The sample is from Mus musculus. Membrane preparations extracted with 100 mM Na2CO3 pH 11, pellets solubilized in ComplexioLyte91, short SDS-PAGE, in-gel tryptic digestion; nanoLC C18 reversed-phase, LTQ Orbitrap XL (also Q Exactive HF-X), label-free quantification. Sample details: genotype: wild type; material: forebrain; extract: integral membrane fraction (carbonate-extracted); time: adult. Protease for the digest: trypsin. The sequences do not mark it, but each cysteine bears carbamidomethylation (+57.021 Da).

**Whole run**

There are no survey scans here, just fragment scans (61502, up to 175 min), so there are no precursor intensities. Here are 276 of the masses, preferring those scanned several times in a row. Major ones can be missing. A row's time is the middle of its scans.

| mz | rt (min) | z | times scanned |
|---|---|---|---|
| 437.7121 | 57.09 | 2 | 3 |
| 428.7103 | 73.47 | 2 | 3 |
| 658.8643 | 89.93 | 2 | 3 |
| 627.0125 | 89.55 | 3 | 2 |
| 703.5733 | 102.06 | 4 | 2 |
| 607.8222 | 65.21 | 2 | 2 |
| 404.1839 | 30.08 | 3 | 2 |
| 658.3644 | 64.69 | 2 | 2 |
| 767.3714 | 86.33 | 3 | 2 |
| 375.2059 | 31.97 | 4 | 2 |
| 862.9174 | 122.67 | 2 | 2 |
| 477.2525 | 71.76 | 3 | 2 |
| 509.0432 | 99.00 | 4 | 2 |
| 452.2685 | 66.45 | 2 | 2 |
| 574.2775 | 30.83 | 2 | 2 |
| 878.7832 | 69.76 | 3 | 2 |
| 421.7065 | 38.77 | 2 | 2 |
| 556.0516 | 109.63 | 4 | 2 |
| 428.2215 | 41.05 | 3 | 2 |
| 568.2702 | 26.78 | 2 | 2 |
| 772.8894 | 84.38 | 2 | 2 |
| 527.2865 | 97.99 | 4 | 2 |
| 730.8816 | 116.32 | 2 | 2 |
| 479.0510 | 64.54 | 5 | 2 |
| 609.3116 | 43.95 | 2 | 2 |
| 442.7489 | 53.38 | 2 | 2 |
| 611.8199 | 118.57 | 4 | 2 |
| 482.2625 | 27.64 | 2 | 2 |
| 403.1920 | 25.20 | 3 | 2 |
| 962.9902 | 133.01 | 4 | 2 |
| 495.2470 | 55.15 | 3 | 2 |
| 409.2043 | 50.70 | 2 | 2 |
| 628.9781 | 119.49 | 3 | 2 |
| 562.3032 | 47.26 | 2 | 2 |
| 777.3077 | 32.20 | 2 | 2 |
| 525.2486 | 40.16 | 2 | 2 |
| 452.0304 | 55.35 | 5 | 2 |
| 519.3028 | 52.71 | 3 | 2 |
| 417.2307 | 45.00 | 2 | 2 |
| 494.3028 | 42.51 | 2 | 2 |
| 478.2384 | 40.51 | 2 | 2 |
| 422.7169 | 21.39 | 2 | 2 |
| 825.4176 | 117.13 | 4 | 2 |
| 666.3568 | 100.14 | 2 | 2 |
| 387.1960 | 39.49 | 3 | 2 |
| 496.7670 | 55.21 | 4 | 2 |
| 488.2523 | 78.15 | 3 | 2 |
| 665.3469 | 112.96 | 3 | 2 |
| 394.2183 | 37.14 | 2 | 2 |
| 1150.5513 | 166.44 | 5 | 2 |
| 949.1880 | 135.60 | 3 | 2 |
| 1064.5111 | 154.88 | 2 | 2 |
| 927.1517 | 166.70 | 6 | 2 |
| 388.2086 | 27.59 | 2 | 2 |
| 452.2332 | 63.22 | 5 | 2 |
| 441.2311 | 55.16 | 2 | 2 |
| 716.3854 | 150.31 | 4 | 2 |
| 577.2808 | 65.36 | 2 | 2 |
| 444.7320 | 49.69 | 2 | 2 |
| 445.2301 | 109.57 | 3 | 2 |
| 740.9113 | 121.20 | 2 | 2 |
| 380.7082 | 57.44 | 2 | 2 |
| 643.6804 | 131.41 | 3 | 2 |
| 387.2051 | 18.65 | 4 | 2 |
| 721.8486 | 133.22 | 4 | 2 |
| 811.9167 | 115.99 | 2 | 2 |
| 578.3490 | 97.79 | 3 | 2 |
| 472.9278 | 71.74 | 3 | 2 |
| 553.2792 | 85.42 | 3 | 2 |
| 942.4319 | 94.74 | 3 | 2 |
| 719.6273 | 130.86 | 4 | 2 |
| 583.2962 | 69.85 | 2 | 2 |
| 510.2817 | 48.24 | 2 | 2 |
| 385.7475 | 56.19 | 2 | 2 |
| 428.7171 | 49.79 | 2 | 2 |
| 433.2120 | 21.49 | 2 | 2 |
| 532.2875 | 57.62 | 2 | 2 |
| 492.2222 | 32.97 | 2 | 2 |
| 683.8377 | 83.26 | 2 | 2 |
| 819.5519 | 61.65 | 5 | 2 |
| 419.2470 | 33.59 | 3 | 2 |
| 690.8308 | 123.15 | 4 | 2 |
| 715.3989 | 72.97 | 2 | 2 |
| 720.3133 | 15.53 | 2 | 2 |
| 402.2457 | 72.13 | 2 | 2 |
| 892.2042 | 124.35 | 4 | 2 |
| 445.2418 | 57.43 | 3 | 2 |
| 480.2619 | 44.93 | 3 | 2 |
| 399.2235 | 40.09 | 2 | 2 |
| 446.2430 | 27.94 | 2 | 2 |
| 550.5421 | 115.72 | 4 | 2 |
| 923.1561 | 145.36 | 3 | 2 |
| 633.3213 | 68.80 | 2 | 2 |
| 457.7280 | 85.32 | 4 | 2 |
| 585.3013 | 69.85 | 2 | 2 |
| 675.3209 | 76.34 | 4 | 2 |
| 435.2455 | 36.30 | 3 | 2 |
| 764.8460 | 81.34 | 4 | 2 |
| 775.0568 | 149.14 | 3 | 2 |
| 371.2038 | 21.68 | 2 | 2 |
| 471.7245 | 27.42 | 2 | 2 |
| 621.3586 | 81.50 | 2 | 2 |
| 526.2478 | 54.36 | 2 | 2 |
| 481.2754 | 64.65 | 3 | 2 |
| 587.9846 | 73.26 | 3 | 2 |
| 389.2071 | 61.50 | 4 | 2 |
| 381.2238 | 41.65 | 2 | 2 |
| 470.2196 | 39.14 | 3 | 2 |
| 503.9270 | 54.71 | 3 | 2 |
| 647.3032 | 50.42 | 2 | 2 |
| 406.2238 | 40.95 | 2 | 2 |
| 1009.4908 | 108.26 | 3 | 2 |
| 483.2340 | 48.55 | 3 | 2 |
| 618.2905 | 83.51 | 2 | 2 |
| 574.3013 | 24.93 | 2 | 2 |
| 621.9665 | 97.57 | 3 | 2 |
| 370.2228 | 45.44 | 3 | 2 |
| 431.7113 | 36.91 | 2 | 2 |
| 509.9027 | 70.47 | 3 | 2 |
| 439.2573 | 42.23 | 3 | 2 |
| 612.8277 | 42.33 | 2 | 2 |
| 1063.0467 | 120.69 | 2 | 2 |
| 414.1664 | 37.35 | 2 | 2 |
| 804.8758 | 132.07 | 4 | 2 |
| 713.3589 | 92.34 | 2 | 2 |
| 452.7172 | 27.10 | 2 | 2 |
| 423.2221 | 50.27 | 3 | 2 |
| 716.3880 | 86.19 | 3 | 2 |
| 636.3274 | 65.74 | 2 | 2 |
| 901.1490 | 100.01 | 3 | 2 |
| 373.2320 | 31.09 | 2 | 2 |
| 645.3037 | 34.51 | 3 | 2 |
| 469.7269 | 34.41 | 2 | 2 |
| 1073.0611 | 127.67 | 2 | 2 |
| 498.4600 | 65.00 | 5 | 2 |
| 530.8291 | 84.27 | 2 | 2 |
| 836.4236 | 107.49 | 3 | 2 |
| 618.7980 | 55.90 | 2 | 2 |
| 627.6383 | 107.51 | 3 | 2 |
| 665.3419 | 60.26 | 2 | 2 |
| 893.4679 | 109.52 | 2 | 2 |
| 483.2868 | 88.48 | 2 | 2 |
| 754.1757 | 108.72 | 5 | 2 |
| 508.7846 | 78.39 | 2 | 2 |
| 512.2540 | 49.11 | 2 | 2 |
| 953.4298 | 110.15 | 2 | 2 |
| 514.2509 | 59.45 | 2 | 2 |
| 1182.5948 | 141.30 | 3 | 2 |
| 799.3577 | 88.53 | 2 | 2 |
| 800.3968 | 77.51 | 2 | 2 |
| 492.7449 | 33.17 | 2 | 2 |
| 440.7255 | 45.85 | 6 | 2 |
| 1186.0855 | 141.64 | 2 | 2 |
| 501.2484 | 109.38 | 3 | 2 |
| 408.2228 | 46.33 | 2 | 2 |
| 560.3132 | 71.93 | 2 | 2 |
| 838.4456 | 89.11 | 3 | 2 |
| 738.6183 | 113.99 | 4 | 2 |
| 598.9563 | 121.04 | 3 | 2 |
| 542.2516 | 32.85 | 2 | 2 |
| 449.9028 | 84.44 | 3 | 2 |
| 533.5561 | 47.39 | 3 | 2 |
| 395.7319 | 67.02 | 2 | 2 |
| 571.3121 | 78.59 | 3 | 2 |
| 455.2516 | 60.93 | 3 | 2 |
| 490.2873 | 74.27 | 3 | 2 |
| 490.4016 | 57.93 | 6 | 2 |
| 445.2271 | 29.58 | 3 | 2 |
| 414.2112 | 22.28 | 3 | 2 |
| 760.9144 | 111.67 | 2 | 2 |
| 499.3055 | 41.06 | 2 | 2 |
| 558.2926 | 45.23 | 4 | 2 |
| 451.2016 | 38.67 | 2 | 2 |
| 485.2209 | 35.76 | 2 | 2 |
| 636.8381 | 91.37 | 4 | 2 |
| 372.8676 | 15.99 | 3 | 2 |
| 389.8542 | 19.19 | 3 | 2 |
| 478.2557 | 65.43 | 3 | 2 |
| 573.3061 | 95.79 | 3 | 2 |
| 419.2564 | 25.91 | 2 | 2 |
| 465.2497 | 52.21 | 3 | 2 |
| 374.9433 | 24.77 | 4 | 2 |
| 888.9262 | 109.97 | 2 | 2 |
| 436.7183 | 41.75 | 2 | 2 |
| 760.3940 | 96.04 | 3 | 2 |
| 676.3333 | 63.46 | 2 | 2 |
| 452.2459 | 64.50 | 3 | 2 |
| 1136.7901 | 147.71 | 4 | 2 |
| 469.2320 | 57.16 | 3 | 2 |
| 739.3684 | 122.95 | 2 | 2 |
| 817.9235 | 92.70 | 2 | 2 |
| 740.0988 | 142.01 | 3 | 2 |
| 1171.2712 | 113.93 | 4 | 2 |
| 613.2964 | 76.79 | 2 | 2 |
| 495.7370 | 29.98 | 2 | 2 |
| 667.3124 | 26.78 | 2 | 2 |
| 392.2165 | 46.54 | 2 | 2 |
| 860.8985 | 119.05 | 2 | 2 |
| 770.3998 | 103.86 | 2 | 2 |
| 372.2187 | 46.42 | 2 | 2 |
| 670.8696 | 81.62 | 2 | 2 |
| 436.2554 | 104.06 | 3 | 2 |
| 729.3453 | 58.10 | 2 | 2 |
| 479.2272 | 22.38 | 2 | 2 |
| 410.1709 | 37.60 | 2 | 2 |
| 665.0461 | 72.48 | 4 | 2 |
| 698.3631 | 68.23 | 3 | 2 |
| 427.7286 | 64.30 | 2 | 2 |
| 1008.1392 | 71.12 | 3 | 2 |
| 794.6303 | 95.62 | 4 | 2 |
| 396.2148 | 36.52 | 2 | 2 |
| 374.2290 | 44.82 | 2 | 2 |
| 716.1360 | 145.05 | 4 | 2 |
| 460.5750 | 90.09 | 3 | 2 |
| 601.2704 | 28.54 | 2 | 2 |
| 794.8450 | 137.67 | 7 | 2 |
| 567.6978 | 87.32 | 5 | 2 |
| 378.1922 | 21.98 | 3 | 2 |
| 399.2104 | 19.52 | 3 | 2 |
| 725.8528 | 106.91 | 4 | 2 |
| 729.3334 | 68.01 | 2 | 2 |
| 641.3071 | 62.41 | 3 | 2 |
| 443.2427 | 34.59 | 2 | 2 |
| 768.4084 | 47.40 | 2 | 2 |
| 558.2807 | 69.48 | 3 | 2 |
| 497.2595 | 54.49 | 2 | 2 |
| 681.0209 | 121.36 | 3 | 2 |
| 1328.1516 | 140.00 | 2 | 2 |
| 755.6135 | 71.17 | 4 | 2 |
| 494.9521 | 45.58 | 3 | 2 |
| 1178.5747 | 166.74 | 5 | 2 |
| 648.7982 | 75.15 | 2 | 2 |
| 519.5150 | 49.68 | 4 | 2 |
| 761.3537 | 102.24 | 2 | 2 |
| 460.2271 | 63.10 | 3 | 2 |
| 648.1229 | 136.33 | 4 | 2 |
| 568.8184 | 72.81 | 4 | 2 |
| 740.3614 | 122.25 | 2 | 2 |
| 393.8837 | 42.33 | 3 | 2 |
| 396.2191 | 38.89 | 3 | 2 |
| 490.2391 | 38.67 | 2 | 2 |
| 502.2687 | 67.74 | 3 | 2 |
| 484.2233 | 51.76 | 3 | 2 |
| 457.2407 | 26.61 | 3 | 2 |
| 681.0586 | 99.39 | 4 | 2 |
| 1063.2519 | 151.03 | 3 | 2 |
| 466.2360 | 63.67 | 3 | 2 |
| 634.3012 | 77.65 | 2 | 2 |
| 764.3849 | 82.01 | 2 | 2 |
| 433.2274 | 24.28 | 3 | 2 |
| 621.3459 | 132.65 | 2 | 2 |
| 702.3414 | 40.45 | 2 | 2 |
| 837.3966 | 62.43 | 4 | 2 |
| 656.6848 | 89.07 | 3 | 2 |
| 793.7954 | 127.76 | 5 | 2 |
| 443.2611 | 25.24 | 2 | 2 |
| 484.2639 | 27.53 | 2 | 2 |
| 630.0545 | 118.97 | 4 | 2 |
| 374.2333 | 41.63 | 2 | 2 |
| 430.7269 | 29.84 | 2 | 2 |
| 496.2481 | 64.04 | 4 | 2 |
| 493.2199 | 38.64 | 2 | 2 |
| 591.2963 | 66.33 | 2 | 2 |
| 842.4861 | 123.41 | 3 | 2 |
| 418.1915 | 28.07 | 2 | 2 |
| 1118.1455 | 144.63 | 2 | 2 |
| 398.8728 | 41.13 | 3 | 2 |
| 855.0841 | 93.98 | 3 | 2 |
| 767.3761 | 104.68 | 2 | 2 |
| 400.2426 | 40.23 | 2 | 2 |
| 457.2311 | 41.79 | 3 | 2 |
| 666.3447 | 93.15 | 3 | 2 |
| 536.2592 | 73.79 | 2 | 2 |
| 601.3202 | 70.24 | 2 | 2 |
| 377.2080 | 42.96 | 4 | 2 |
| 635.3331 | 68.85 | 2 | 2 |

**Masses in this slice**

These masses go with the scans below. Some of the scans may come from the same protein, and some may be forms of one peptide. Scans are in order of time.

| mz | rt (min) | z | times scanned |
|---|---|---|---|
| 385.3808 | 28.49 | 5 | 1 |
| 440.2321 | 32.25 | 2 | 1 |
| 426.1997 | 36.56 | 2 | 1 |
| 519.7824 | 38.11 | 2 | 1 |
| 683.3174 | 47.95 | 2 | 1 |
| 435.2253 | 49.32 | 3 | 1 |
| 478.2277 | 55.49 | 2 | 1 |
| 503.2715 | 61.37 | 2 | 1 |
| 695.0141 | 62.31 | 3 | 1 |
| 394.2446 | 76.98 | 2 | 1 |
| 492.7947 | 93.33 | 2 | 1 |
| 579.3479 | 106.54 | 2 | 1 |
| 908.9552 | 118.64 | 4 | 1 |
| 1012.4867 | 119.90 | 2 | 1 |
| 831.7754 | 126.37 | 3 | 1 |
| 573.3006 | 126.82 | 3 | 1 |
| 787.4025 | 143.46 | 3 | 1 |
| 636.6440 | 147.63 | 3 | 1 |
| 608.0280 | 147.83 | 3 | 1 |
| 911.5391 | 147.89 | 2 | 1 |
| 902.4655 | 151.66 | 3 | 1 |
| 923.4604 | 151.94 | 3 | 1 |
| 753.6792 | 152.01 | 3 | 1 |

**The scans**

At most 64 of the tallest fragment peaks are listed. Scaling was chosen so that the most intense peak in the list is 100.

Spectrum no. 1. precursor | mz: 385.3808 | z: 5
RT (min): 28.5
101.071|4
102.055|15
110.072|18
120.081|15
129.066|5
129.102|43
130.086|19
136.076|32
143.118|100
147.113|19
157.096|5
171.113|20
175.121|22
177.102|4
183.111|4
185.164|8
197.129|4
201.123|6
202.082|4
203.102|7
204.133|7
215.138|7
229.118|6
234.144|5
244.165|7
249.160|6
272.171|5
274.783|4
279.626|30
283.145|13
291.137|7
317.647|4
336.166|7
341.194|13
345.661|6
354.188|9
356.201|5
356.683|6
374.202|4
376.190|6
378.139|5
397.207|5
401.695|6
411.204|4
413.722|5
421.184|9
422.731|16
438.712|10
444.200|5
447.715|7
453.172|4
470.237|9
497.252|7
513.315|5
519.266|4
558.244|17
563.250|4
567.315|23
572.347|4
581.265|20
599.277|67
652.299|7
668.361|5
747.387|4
Peak annotations: 101.071 is imm. Q | 102.055 is imm. E | 110.072 is imm. H | 129.102 is y1-18 | 130.086 is y1-17 | 147.113 is y1 | 202.082 is b2 | 291.137 is y4^2 | 438.712 is y7-18^2 | 444.200 is y3 | 447.715 is y7^2 | 497.252 is y8^2 | 563.250 is y4-18 | 581.265 is y4 | 652.299 is y5
Candidate: SNKN(+0.98)GGNQEVEIAHCHK, likely, 70%; or SNKNGGN(+0.98)QEVEIAHCHK, unlikely, 10%
Source protein: cAMP-dependent protein kinase type II-alpha regulatory subunit (Prkar2a, P12367), if the peptide is right

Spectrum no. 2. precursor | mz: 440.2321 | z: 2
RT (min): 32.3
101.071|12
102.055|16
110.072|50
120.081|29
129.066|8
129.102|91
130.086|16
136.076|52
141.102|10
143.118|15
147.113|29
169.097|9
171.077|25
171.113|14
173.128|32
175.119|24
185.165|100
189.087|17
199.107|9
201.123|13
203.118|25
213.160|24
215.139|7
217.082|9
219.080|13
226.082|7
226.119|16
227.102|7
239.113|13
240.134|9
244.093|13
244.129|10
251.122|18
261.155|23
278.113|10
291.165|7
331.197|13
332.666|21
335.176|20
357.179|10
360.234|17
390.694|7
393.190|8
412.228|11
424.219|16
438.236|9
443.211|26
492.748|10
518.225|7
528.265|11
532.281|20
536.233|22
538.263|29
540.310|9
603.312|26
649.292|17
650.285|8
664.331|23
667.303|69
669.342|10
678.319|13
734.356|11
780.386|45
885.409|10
Peak annotations: 102.055 is imm. E | 129.102 is y1-18 | 130.086 is y1-17 | 136.076 is imm. Y | 147.113 is y1 | 185.165 is a2 | 213.160 is b2 | 244.129 is y2-17 | 261.155 is y2 | 357.179 is internal LEN | 390.694 is y6^2 | 424.219 is y3 | 438.236 is b4-18 | 538.263 is y4 | 649.292 is y5-18 | 667.303 is y5 | 780.386 is y6
Candidate: VLENYNK, confident, 99%
Source protein: Diacylglycerol lipase-alpha (Dagla, Q6WQJ1)

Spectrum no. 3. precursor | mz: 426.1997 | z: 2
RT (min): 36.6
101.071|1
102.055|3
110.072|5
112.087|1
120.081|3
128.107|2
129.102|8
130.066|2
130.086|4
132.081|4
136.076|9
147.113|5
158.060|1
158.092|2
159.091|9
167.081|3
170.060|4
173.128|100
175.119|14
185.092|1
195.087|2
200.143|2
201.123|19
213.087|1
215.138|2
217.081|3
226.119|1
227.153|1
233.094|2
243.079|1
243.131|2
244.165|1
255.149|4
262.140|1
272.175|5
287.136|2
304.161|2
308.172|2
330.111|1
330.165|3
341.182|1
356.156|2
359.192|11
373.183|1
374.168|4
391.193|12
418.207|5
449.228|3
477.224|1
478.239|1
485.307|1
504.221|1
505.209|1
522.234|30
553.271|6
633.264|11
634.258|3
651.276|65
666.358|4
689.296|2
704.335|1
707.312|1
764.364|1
Peak annotations: 102.055 is imm. E | 112.087 is imm. R-17 | 158.092 is y1-17 | 173.128 is a2 | 175.119 is y1 | 201.123 is b2 | 215.138 is internal LE-28 | 217.081 is internal SE | 243.131 is internal LE | 287.136 is y2-17 | 304.161 is y2 | 330.165 is b3 | 373.183 is y3-18 | 374.168 is y3-17 | 391.193 is y3 | 504.221 is y4-18 | 505.209 is y4-17 | 522.234 is y4 | 633.264 is y5-18 | 651.276 is y5 | 764.364 is y6
Candidate: SLEMSER, confident, 99%
Source protein: cAMP-dependent protein kinase type II-alpha regulatory subunit (Prkar2a, P12367)

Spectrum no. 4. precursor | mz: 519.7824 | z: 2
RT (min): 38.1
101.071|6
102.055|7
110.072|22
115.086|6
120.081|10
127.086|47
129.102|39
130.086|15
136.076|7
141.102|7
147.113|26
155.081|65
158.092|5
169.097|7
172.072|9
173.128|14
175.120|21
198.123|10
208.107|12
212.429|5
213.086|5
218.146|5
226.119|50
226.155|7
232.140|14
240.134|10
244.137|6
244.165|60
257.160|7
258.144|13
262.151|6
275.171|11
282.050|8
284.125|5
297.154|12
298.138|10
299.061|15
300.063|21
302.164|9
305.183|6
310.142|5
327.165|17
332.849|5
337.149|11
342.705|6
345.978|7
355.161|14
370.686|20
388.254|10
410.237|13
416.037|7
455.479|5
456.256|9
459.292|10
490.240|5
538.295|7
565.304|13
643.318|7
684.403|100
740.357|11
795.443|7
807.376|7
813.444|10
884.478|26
Peak annotations: 101.071 is imm. Q | 102.055 is imm. E | 127.086 is a2 | 129.102 is y1-18 | 130.086 is y1-17 | 141.102 is internal PA-28 | 147.113 is y1 | 155.081 is b2 | 169.097 is internal PA | 198.123 is a3 | 208.107 is b3-18 | 226.119 is b3 | 257.160 is y2-18 | 258.144 is y2-17 | 275.171 is y2 | 297.154 is internal PQA | 298.138 is internal PAE | 327.165 is a4 | 337.149 is b4-18 | 342.705 is y6^2 | 355.161 is b4 | 388.254 is y3 | 410.237 is internal PQAL | 459.292 is y4 | 538.295 is internal PQALQ | 684.403 is y6 | 795.443 is y7-18 | 813.444 is y7 | 884.478 is y8
Candidate: GPAEPQALQK, confident, 99%
Source protein: Multiple C2 and transmembrane domain-containing protein 1 (Mctp1, E9PV86)

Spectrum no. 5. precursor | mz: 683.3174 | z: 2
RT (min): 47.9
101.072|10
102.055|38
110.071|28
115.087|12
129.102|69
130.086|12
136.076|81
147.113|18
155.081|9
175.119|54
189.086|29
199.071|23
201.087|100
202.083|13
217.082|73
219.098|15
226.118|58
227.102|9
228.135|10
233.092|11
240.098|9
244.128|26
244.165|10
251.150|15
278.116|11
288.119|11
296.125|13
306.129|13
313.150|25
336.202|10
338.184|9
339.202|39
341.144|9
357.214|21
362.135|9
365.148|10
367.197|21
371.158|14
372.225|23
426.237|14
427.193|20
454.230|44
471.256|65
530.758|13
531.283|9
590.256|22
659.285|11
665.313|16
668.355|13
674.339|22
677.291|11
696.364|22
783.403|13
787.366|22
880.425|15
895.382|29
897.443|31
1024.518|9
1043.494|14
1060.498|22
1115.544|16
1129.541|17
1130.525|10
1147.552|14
Peak annotations: 101.072 is imm. Q | 102.055 is imm. E | 136.076 is imm. Y | 189.086 is internal SE-28 | 199.071 is internal SE-18 | 201.087 is y2-18 | 202.083 is internal SN | 217.082 is internal SE | 219.098 is y2 | 226.118 is b2-18 | 227.102 is b2-17 | 228.135 is internal LN | 244.128 is b2 | 278.116 is internal NY | 288.119 is y3-18 | 306.129 is y3 | 313.150 is internal PQS | 339.202 is b3-18 | 357.214 is b3 | 365.148 is internal SNY | 427.193 is internal NPQS | 454.230 is b4-17 | 471.256 is b4 | 530.758 is b9^2 | 590.256 is internal PQSNY | 677.291 is internal PQSNYS | 696.364 is b6 | 783.403 is b7 | 880.425 is b8-17 | 895.382 is y8 | 897.443 is b8 | 1043.494 is b9-17 | 1060.498 is b9 | 1129.541 is b10-18 | 1130.525 is b10-17 | 1147.552 is b10
Candidate: DKLNPQSNYSEA, confident, 99%
Source protein: Neuropilin-1 (Nrp1, P97333)

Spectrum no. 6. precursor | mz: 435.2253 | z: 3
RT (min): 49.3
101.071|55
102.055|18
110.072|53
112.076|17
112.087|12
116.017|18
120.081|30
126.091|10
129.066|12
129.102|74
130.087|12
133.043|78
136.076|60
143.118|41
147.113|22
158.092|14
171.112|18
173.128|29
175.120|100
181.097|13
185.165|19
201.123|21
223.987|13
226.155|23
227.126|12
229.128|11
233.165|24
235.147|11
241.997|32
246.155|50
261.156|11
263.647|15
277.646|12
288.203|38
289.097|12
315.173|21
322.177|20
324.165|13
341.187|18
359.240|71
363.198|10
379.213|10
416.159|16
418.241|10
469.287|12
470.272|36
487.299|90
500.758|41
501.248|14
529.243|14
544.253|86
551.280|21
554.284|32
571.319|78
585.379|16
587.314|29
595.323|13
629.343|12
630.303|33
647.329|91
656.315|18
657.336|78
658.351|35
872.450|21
Peak annotations: 101.071 is imm. Q | 112.087 is imm. R-17 | 133.043 is imm. C(cam) | 158.092 is y1-17 | 175.120 is y1 | 226.155 is b2 | 229.128 is y2-17 | 246.155 is y2 | 324.165 is y5^2 | 359.240 is y3 | 416.159 is internal PTCG | 469.287 is y4-18 | 470.272 is y4-17 | 487.299 is y4 | 529.243 is internal PTCGL | 544.253 is b5 | 629.343 is a6 | 630.303 is y5-17 | 647.329 is y5 | 657.336 is b6
Candidate: KPTCGLCQLAR, confident, 99%
Source protein: Diacylglycerol lipase-alpha (Dagla, Q6WQJ1)

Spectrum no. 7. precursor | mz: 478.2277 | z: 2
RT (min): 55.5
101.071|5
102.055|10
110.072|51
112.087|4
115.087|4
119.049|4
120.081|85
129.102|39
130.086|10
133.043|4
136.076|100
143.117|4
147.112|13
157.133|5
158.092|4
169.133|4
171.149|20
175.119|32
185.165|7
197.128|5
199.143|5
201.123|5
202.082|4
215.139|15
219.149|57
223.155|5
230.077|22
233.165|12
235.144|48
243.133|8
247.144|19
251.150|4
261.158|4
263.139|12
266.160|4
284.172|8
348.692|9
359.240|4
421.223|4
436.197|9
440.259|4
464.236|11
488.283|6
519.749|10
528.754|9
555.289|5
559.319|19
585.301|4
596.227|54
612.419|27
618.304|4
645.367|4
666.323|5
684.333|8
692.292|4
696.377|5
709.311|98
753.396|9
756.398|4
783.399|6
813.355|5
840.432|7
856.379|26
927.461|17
Peak annotations: 112.087 is imm. R-17 | 120.081 is imm. F | 133.043 is imm. C(cam) | 158.092 is y1-17 | 175.119 is y1 | 219.149 is a2 | 247.144 is b2 | 436.197 is y3 | 596.227 is y4 | 709.311 is y5 | 856.379 is y6
Candidate: VFLCCTR, confident, 99%
Source protein: Diacylglycerol lipase-alpha (Dagla, Q6WQJ1)
Probably mixed in: YVIESSGHAELAR, charge 3, m/z 477.91; its peaks: 263.139 is b2 | 359.240 is y3 | 488.283 is y4 | 559.319 is y5 | 696.377 is y6 | 753.396 is y7 | 840.432 is y8 | 927.461 is y9

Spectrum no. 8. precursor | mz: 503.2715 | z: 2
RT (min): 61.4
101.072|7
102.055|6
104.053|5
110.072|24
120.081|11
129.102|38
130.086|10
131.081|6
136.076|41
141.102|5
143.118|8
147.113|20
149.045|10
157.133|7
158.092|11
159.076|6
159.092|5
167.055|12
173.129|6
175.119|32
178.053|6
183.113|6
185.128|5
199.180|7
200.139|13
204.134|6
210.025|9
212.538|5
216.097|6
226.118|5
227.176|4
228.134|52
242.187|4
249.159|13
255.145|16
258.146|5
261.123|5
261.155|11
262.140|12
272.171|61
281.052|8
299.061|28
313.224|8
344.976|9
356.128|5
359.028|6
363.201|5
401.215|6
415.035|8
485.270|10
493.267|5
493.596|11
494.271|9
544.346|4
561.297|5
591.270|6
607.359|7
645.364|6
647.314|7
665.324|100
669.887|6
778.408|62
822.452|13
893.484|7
Peak annotations: 102.055 is imm. E | 136.076 is imm. Y | 158.092 is y1-17 | 175.119 is y1 | 199.180 is internal IL-28 | 200.139 is a3 | 227.176 is internal IL | 228.134 is b3 | 255.145 is y2-17 | 272.171 is y2 | 401.215 is y3 | 494.271 is precursor-18^2 | 647.314 is y5-18 | 665.324 is y5 | 778.408 is y6
Candidate: GGILYTEPR, confident, 98%
Source protein: Diacylglycerol lipase-alpha (Dagla, Q6WQJ1)

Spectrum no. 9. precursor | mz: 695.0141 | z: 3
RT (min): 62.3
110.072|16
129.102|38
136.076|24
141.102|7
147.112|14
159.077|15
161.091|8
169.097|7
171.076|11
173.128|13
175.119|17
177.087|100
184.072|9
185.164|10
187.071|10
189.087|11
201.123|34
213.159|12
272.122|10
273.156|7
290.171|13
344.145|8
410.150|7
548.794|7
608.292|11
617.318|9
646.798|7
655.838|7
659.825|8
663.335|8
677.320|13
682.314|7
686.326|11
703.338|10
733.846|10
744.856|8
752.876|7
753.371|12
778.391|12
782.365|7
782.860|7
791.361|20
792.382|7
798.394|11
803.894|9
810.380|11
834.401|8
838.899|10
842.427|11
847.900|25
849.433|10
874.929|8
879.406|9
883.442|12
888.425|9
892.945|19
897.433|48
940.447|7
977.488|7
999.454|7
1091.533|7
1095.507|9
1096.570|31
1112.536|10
Peak annotations: 110.072 is imm. H | 159.077 is y2-18 | 161.091 is a2 | 171.076 is b2-18 | 173.128 is internal IS-28 | 177.087 is y2 | 185.164 is internal LV-28 | 189.087 is b2 | 201.123 is internal IS | 213.159 is internal LV | 272.122 is b3-18 | 290.171 is y3 | 344.145 is internal DDL | 682.314 is b7 | 733.846 is b15^2 | 791.361 is b16^2 | 810.380 is b9 | 838.899 is b17-18^2 | 842.427 is y8-18 | 847.900 is b17^2 | 888.425 is b18-18^2 | 897.433 is b18^2 | 1095.507 is b12
Candidate: TSTPTGHGASPTKQDDLVISA, confident, 99%
Source protein: Diacylglycerol lipase-alpha (Dagla, Q6WQJ1)

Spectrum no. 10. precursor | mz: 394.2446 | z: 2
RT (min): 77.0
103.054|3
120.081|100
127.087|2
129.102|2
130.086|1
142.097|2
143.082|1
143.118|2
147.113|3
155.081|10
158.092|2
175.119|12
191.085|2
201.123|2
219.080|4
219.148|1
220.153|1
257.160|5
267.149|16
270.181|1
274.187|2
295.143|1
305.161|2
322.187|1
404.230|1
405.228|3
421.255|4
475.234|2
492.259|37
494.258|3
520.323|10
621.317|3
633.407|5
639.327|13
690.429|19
Peak annotations: 120.081 is imm. F | 127.087 is a2 | 155.081 is b2 | 158.092 is y1-17 | 175.119 is y1 | 270.181 is internal GIV | 305.161 is y2-17 | 322.187 is y2 | 404.230 is y3-17 | 421.255 is y3 | 520.323 is y4 | 633.407 is y5 | 690.429 is y6
Candidate: PGIVVFR, confident, 99%
Source protein: Diacylglycerol lipase-alpha (Dagla, Q6WQJ1)

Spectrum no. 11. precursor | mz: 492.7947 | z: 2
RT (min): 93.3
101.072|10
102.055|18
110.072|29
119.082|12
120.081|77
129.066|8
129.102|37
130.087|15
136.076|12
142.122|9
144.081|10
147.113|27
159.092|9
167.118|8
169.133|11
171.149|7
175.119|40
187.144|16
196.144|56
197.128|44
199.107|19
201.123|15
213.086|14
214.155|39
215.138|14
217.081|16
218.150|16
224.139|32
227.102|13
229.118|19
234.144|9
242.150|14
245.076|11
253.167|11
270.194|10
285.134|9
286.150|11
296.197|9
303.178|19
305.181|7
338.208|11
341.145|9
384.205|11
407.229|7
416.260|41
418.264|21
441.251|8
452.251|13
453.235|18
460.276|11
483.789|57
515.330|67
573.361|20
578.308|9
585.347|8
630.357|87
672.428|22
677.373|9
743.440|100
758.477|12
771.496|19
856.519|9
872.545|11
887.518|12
Peak annotations: 101.072 is a1 | 175.119 is y1 | 201.123 is internal LD-28 | 214.155 is a2 | 224.139 is b2-18 | 229.118 is internal LD | 242.150 is b2 | 286.150 is y2-17 | 303.178 is y2 | 338.208 is b3-17 | 416.260 is y3 | 452.251 is b4-18 | 453.235 is b4-17 | 483.789 is precursor-18^2 | 515.330 is y4 | 630.357 is y5 | 743.440 is y6 | 856.519 is y7
Candidate: QLLDVLQR, confident, 99%
Source protein: Diacylglycerol lipase-alpha (Dagla, Q6WQJ1)

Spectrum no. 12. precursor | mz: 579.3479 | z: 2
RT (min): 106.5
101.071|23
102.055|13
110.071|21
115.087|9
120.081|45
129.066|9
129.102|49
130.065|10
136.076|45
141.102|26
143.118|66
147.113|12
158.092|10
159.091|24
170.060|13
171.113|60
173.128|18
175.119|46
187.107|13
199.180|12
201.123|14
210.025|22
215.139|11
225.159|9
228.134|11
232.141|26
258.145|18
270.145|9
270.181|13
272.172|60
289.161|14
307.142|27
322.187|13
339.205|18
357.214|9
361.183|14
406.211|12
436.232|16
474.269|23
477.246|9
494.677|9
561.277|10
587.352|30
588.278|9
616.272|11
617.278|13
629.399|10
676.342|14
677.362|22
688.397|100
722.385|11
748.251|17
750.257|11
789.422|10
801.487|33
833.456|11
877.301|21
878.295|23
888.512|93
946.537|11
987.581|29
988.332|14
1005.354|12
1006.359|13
Peak annotations: 102.055 is imm. E | 143.118 is a2 | 158.092 is y1-17 | 171.113 is b2 | 173.128 is internal SI-28 | 175.119 is y1 | 187.107 is internal VS | 201.123 is internal SI | 215.139 is internal IT | 232.141 is y2 | 270.181 is b3 | 339.205 is b4-18 | 357.214 is b4 | 361.183 is y3 | 474.269 is y4 | 587.352 is y5 | 688.397 is y6 | 801.487 is y7 | 888.512 is y8 | 987.581 is y9
Candidate: GIVSITLIEGR, confident, 99%
Source protein: Multiple C2 and transmembrane domain-containing protein 1 (Mctp1, E9PV86)

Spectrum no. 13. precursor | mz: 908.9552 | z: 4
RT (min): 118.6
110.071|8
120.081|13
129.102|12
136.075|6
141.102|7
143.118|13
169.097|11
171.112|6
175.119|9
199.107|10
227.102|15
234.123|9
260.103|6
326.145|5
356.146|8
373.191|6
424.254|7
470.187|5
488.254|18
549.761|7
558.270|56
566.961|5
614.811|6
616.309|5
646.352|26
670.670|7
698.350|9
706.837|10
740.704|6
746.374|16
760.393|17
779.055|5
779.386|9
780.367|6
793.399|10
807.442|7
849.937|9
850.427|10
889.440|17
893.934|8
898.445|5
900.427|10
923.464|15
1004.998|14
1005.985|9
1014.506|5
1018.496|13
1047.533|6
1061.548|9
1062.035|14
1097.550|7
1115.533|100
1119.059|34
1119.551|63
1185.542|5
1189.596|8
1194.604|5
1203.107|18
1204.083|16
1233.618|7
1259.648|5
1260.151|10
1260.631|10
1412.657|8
Peak annotations: 110.071 is imm. H | 120.081 is imm. F | 136.075 is imm. Y | 141.102 is internal PA-28 | 143.118 is internal AV-28 | 169.097 is internal PA | 171.112 is internal AV | 175.119 is y1 | 199.107 is internal PE-28 | 227.102 is internal PE | 356.146 is internal PEE | 470.187 is internal PEEN | 549.761 is y10-17^2 | 558.270 is y10^2 | 566.961 is b16^3 | 614.811 is y11^2 | 646.352 is y6 | 746.374 is b20^3 | 760.393 is y7 | 793.399 is b15^2 | 849.937 is b16^2 | 889.440 is y8 | 923.464 is b17^2 | 1004.998 is b18^2 | 1018.496 is y9 | 1061.548 is b19^2 | 1115.533 is y10 | 1119.059 is b20^2 | 1119.551 is b20^2 M+1 | 1194.604 is b22-17^2 | 1203.107 is b22^2 | 1259.648 is b23^2 | 1260.151 is b23^2 M+1
Candidate: GSPSLHAVLERDEGHLFYIDPAIPEENPSLSSR, probable, 90%
Source protein: Diacylglycerol lipase-alpha (Dagla, Q6WQJ1)

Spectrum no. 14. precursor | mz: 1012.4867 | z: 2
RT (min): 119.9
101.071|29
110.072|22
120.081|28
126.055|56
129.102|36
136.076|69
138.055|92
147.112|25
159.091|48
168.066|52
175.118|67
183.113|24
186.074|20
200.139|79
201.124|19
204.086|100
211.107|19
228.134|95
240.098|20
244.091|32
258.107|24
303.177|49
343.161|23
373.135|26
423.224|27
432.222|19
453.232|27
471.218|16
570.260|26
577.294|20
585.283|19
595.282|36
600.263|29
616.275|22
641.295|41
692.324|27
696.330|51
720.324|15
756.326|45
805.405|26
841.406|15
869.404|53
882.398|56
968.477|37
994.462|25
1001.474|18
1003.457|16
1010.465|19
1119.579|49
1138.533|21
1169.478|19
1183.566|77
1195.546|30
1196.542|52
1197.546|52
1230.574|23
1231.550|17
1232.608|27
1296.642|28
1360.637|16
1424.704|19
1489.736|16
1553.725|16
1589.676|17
Peak annotations: 101.071 is imm. Q | 120.081 is imm. F | 129.102 is y1-18 | 147.112 is y1 | 200.139 is a2 | 211.107 is b2-17 | 228.134 is b2 | 343.161 is b3 | 373.135 is internal DQE | 423.224 is y3 | 471.218 is b4 | 570.260 is y4 | 577.294 is y5-64 | 600.263 is b5 | 641.295 is y5 | 692.324 is y6-64 | 756.326 is y6 | 805.405 is y7-64 | 841.406 is b7 | 869.404 is y7 | 968.477 is y8 | 1138.533 is b10-17 | 1183.566 is y10 | 1296.642 is y11 | 1424.704 is y12
Candidate: NLDQEQLSQVLDAM(+15.99)FEK, confident, 99%
Source protein: cAMP-dependent protein kinase type II-alpha regulatory subunit (Prkar2a, P12367)

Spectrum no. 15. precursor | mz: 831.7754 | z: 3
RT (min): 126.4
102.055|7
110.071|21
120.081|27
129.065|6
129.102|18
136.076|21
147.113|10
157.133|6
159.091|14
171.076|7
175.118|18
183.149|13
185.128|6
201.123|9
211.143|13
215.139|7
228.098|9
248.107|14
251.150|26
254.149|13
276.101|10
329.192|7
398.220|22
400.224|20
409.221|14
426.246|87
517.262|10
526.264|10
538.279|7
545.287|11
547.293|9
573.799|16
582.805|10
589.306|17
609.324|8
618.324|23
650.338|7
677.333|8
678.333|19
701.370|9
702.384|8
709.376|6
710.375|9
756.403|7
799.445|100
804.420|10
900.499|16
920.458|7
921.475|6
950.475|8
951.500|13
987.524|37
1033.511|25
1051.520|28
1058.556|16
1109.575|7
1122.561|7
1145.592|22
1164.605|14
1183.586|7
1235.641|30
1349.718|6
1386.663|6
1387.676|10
Peak annotations: 110.071 is imm. H | 136.076 is imm. Y | 157.133 is internal IA-28 | 159.091 is imm. W | 175.118 is y1 | 183.149 is internal PL-28 | 185.128 is internal IA | 201.123 is internal LS | 211.143 is internal PL | 215.139 is internal LT | 329.192 is y3 | 400.224 is y7^2 | 409.221 is y4-17 | 426.246 is y4 | 517.262 is b9-18^2 | 526.264 is b9^2 | 538.279 is b4 | 573.799 is b10-18^2 | 582.805 is b10^2 | 589.306 is y5 | 609.324 is b11-18^2 | 618.324 is b11^2 | 709.376 is b13-18^2 | 799.445 is y7 | 900.499 is y8 | 921.475 is y18-17^2 | 950.475 is b8 | 987.524 is y9 | 1033.511 is b9-18 | 1051.520 is b9 | 1058.556 is y10 | 1145.592 is y11 | 1164.605 is b10 | 1235.641 is b11
Candidate: LWTHPSDLTIALSASTPLYPPGR, confident, 99%
Source protein: Diacylglycerol lipase-alpha (Dagla, Q6WQJ1)

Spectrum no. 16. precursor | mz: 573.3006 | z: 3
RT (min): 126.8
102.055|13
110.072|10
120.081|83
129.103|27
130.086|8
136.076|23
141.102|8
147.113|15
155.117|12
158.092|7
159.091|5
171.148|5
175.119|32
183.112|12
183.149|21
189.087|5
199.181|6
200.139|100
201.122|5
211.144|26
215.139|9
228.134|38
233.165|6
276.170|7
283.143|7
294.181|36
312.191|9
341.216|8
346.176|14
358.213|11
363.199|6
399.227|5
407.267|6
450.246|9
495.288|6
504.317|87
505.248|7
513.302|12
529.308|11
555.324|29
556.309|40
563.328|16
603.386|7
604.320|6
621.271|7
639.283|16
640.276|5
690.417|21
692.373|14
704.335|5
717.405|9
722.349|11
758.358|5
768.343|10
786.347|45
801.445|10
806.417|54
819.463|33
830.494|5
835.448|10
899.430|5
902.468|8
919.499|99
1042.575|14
Peak annotations: 102.055 is imm. E | 120.081 is imm. F | 129.103 is y1-18 | 130.086 is y1-17 | 147.113 is y1 | 276.170 is y2-18 | 294.181 is y2 | 358.213 is internal PLF | 407.267 is y3 | 504.317 is y4 | 603.386 is y5 | 621.271 is b5-18 | 639.283 is b5 | 690.417 is y6 | 722.349 is b6-64 | 758.358 is a6 | 768.343 is b6-18 | 786.347 is b6 | 801.445 is y7-18 | 819.463 is y7 | 899.430 is b7
Candidate: KM(+15.99)FESFIESVPLFK, confident, 99%
Source protein: cAMP-dependent protein kinase type II-alpha regulatory subunit (Prkar2a, P12367)
Probably mixed in: NILNELFQR, charge 2, m/z 573.82; its peaks: 175.119 is y1 | 228.134 is b2 | 341.216 is b3 | 450.246 is y3 | 563.328 is y4 | 692.373 is y5 | 806.417 is y6 | 919.499 is y7

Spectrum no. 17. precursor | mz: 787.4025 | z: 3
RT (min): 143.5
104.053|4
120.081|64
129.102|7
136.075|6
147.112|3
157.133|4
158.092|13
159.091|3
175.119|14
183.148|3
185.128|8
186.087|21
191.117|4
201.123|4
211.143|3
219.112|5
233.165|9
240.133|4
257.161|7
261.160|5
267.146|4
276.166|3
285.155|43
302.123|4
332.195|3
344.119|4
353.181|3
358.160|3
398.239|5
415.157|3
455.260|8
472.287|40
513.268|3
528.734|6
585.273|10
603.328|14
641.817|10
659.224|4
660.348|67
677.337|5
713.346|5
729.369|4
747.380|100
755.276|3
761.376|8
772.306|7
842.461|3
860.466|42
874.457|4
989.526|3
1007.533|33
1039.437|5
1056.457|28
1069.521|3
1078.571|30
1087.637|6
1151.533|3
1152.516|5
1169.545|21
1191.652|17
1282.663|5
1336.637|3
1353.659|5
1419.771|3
Peak annotations: 104.053 is imm. M | 120.081 is imm. F | 157.133 is internal LA-28 | 158.092 is a2 | 175.119 is y1 | 185.128 is internal LA | 186.087 is b2 | 191.117 is internal AF-28 | 201.123 is internal LS | 219.112 is internal AF | 233.165 is internal FL-28 | 257.161 is a3 | 261.160 is internal FL | 267.146 is b3-18 | 276.166 is y2 | 285.155 is b3 | 332.195 is internal LAF | 344.119 is internal NND | 358.160 is internal LDE | 398.239 is b4 | 415.157 is internal ANND | 455.260 is y4-17 | 472.287 is y4 | 513.268 is b5 | 603.328 is y5 | 660.348 is y6 | 713.346 is b7 | 729.369 is y7-18 | 747.380 is y7 | 842.461 is y8-18 | 860.466 is y8 | 989.526 is y9-18 | 1007.533 is y9 | 1039.437 is b10-17 | 1056.457 is b10 | 1078.571 is y10 | 1151.533 is b11-18 | 1152.516 is b11-17 | 1169.545 is b11 | 1191.652 is y11 | 1336.637 is b13-17 | 1353.659 is b13 | 1419.771 is y13
Candidate: NAVLDEANNDILAFLSGMPVTR, confident, 99%
Source protein: Diacylglycerol lipase-alpha (Dagla, Q6WQJ1)

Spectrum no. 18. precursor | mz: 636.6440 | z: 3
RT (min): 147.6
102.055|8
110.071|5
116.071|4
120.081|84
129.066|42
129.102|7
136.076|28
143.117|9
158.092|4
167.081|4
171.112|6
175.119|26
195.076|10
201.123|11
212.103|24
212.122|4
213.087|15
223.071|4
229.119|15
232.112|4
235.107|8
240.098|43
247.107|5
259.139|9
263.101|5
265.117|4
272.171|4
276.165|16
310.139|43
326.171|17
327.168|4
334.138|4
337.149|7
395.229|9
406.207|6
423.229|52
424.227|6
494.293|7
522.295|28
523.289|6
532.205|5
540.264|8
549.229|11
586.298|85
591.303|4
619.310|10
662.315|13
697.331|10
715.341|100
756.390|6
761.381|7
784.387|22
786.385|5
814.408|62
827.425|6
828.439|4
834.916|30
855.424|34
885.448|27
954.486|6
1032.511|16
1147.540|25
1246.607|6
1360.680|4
Peak annotations: 102.055 is imm. E | 120.081 is imm. F | 136.076 is imm. Y | 143.117 is internal AV-28 | 158.092 is y1-17 | 171.112 is internal AV | 175.119 is y1 | 201.123 is internal DL-28 | 212.103 is a2 | 212.122 is y3^2 | 213.087 is internal PD | 223.071 is b2-17 | 229.119 is internal DL | 235.107 is internal DF-28 | 240.098 is b2 | 259.139 is y2-17 | 263.101 is internal DF | 276.165 is y2 | 310.139 is internal PPD | 326.171 is internal PDL | 334.138 is internal DFA | 337.149 is b3 | 406.207 is y3-17 | 423.229 is y3 | 522.295 is internal PPDLV | 532.205 is b5-17 | 540.264 is internal PDLVD | 549.229 is b5 | 586.298 is y4 | 662.315 is b6 | 697.331 is y5-18 | 715.341 is y5 | 761.381 is b7 | 786.385 is y13^2 | 814.408 is y6 | 834.916 is y14^2 | 885.448 is y7 | 1032.511 is y8 | 1147.540 is y9 | 1246.607 is y10
Candidate: (-17.03)-QQPPDLVDFAVEYFTR, confident, 99%
Source protein: cAMP-dependent protein kinase type II-alpha regulatory subunit (Prkar2a, P12367)

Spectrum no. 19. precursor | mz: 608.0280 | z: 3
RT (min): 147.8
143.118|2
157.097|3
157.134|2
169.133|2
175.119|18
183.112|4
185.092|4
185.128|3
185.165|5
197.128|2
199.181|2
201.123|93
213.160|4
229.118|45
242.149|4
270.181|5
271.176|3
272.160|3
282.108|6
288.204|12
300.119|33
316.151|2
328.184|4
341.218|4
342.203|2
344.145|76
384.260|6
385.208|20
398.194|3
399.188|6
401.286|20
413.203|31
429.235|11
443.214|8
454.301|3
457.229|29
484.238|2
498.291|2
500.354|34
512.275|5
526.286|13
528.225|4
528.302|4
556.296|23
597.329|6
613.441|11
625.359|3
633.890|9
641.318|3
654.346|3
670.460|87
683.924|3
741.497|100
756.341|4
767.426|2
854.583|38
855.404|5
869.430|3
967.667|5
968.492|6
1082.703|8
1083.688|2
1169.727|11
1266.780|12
Peak annotations: 157.097 is internal PS-28 | 157.134 is internal IA-28 | 169.133 is internal VP-28 | 175.119 is y1 | 185.092 is internal PS | 185.128 is internal IA | 185.165 is internal IV-28 | 197.128 is internal VP | 201.123 is a2 | 213.160 is internal IV | 229.118 is b2 | 242.149 is internal IAG | 270.181 is internal GLV | 271.176 is y2-17 | 282.108 is internal PSD-18 | 288.204 is y2 | 300.119 is internal PSD | 316.151 is a3 | 328.184 is internal DIV | 341.218 is internal AGLV | 342.203 is internal LDI | 344.145 is b3 | 384.260 is y3-17 | 399.188 is internal VPSD | 401.286 is y3 | 413.203 is internal PSDI | 429.235 is a4 | 457.229 is b4 | 500.354 is y4 | 526.286 is internal PSDII | 528.302 is a5 | 556.296 is b5 | 613.441 is y5 | 633.890 is y12^2 | 670.460 is y6 | 741.497 is y7 | 854.583 is y8 | 855.404 is b8 | 967.667 is y9 | 968.492 is b9 | 1169.727 is y11 | 1266.780 is y12
Candidate: DLDIVPSDIIAGLVLLR, confident, 99%
Source protein: Diacylglycerol lipase-alpha (Dagla, Q6WQJ1)

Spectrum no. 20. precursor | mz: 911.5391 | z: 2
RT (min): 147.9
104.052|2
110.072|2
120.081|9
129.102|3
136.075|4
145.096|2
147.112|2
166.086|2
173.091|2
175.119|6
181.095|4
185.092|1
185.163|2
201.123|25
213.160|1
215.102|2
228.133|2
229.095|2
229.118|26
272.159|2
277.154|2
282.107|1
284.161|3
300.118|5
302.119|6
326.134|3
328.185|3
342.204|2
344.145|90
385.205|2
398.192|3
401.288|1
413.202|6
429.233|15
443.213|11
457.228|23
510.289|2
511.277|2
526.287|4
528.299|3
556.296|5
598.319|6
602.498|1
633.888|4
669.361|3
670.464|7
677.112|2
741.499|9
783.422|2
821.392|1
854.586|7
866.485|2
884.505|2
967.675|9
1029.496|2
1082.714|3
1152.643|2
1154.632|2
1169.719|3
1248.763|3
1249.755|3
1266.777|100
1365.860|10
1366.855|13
Same neutral mass as scan 19, in a different charge state and at about the same time. Shared peaks include that scan's y3, y6, y7, y8, y9, y11, y12 and y12^2.
Peak annotations: 175.119 is y1 | 185.092 is internal PS | 185.163 is internal IV-28 | 201.123 is a2 | 213.160 is internal IV | 229.118 is b2 | 282.107 is internal PSD-18 | 284.161 is internal VPS | 300.118 is internal PSD | 326.134 is b3-18 | 328.185 is internal DIV | 342.204 is internal LDI | 344.145 is b3 | 401.288 is y3 | 413.202 is internal PSDI | 429.233 is a4 | 457.228 is b4 | 526.287 is internal PSDII | 556.296 is b5 | 633.888 is y12^2 | 670.464 is y6 | 741.499 is y7 | 854.586 is y8 | 967.675 is y9 | 1082.714 is y10 | 1169.719 is y11 | 1248.763 is y12-18 | 1249.755 is y12-17 | 1266.777 is y12 | 1365.860 is y13 | 1366.855 is y13 M+1
Candidate: DLDIVPSDIIAGLVLLR, confident, 99%
Source protein: Diacylglycerol lipase-alpha (Dagla, Q6WQJ1)

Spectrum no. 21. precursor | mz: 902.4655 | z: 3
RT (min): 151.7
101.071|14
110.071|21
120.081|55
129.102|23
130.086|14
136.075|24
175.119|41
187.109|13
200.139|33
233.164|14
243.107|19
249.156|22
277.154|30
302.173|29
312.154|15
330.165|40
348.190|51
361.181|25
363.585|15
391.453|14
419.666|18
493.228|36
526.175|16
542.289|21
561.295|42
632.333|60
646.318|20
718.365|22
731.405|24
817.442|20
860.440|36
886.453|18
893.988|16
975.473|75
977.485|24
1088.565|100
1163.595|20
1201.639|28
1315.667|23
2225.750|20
Peak annotations: 101.071 is imm. Q | 136.075 is imm. Y | 175.119 is y1 | 187.109 is internal VS | 243.107 is internal QN | 249.156 is a2 | 277.154 is b2 | 348.190 is b3 | 361.181 is y3 | 561.295 is y5 | 632.333 is y6 | 718.365 is b6 | 731.405 is y7 | 817.442 is b7 | 860.440 is y8 | 975.473 is y9 | 977.485 is b8 | 1088.565 is y10 | 1163.595 is b10 | 1201.639 is y11 | 1315.667 is y12
Candidate: IYAIQEVCVSVQNILDEVASLGER, confident, 99%
Source protein: Multiple C2 and transmembrane domain-containing protein 1 (Mctp1, E9PV86)

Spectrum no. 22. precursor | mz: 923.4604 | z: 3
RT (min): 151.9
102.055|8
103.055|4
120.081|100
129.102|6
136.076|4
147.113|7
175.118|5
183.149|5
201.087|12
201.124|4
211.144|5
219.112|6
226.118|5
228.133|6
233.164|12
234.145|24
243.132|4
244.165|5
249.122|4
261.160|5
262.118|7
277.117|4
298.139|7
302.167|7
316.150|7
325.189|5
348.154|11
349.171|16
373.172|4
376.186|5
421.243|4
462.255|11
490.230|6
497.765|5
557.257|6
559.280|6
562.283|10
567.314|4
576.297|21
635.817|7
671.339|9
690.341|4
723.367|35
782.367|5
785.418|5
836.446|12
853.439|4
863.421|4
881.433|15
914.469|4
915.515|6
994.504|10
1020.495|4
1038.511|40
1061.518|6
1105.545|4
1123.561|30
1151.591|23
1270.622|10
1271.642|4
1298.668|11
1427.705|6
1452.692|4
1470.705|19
Peak annotations: 102.055 is imm. E | 120.081 is imm. F | 129.102 is y1-18 | 147.113 is y1 | 201.087 is internal AE | 201.124 is internal SL | 219.112 is internal FA | 226.118 is internal PQ | 228.133 is internal QV | 233.164 is internal FI-28 | 234.145 is y2 | 243.132 is internal LE | 249.122 is internal EF-28 | 261.160 is internal FI | 262.118 is internal FN | 277.117 is internal EF | 298.139 is internal IDS-18 | 316.150 is internal IDS | 325.189 is internal PQV | 348.154 is internal EFA | 349.171 is y3 | 373.172 is b4 | 376.186 is internal FID | 462.255 is y4 | 490.230 is internal FNLD | 557.257 is b6 | 567.314 is internal PQVLE | 576.297 is y5 | 723.367 is y6 | 782.367 is b8 | 836.446 is y7 | 853.439 is a9 | 863.421 is b9-18 | 881.433 is b9 | 1020.495 is y9-18 | 1038.511 is y9 | 1105.545 is b11-18 | 1123.561 is b11 | 1151.591 is y10 | 1270.622 is b12 | 1298.668 is y11 | 1427.705 is y12 | 1452.692 is b14-18 | 1470.705 is b14
Candidate: LGDSPSPQVLEFAEFIDSLFNLDSK, confident, 99%
Source protein: Diacylglycerol lipase-alpha (Dagla, Q6WQJ1)

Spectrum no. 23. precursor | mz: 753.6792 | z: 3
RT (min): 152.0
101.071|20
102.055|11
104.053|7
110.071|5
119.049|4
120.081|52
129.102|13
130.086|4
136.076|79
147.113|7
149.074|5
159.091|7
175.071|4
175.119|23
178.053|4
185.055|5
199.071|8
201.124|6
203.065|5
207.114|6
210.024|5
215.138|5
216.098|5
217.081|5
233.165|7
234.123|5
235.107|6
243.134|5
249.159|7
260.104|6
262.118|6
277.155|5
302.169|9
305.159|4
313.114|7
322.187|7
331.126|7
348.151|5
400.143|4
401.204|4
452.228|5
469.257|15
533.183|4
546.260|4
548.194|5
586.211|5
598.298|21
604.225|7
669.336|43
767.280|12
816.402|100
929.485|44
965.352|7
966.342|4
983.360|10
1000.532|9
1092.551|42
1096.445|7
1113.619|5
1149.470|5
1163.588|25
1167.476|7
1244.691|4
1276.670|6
Peak annotations: 101.071 is imm. Q | 102.055 is imm. E | 120.081 is imm. F | 136.076 is imm. Y | 175.071 is a2 | 175.119 is y1 | 185.055 is b2-18 | 199.071 is internal SE-18 | 203.065 is b2 | 207.114 is internal AY-28 | 215.138 is internal EI-28 | 216.098 is internal SQ | 217.081 is internal SE | 235.107 is internal AY | 243.134 is internal EI | 249.159 is internal YL-28 | 277.155 is internal YL | 305.159 is y2-17 | 313.114 is b3-18 | 322.187 is y2 | 331.126 is b3 | 400.143 is b4-18 | 401.204 is internal SEIA | 452.228 is y3-17 | 469.257 is y3 | 533.183 is b5 | 586.211 is b6-18 | 598.298 is y4 | 604.225 is b6 | 669.336 is y5 | 767.280 is b7 | 816.402 is y6 | 929.485 is y7 | 965.352 is b9-18 | 966.342 is b9-17 | 983.360 is b9 | 1092.551 is y8 | 1096.445 is b10 | 1149.470 is b11-18 | 1163.588 is y9 | 1167.476 is b11 | 1276.670 is y10
Candidate: DSQSDAYSEIAYLFAEFFR, confident, 99%
Source protein: Diacylglycerol lipase-alpha (Dagla, Q6WQJ1)

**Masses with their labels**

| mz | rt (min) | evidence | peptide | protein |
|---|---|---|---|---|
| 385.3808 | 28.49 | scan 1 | SNKN(+0.98)GGNQEVEIAHCHK (uncertain) | Prkar2a, if the peptide is right |
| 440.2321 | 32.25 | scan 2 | VLENYNK | Dagla |
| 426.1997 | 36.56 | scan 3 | SLEMSER | Prkar2a |
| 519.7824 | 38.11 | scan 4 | GPAEPQALQK | Mctp1 |
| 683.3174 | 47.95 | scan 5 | DKLNPQSNYSEA | Nrp1 |
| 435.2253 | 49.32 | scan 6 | KPTCGLCQLAR | Dagla |
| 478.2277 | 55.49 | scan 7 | VFLCCTR | Dagla |
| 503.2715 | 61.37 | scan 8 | GGILYTEPR | Dagla |
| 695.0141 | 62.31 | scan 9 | TSTPTGHGASPTKQDDLVISA | Dagla |
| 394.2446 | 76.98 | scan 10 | PGIVVFR | Dagla |
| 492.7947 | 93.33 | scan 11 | QLLDVLQR | Dagla |
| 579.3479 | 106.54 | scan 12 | GIVSITLIEGR | Mctp1 |
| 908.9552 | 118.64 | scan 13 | GSPSLHAVLERDEGHLFYIDPAIPEENPSLSSR | Dagla |
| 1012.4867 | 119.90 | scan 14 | NLDQEQLSQVLDAM(+15.99)FEK | Prkar2a |
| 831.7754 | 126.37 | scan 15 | LWTHPSDLTIALSASTPLYPPGR | Dagla |
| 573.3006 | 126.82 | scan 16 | KM(+15.99)FESFIESVPLFK | Prkar2a |
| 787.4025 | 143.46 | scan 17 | NAVLDEANNDILAFLSGMPVTR | Dagla |
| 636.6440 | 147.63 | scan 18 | (-17.03)-QQPPDLVDFAVEYFTR | Prkar2a |
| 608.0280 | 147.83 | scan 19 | DLDIVPSDIIAGLVLLR | Dagla |
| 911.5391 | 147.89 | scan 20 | DLDIVPSDIIAGLVLLR | Dagla |
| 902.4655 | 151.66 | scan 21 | IYAIQEVCVSVQNILDEVASLGER | Mctp1 |
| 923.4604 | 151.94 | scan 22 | LGDSPSPQVLEFAEFIDSLFNLDSK | Dagla |
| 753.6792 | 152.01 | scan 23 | DSQSDAYSEIAYLFAEFFR | Dagla |

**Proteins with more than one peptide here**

- Scans 2, 6, 7, 8, 9, 10, 11, 13, 15, 17, 19, 20, 22 and 23: 13 peptides of Diacylglycerol lipase-alpha (Dagla, Q6WQJ1). These scans cover residues 2-8, 83-91, 200-206, 209-244, 252-273, 312-322, 540-547, 583-605, 663-669, 807-839, 904-928 and 1023-1043 of its 1044 residues.
- Scans 3, 14, 16 and 18: 4 peptides of cAMP-dependent protein kinase type II-alpha regulatory subunit (Prkar2a, P12367). These scans cover residues 23-38, 139-155 and 247-267 of its 401 residues. Scan 1 may belong here too.
- Scans 4, 12 and 21: 3 peptides of Multiple C2 and transmembrane domain-containing protein 1 (Mctp1, E9PV86). These scans cover residues 222-231, 422-432 and 833-856 of its 951 residues.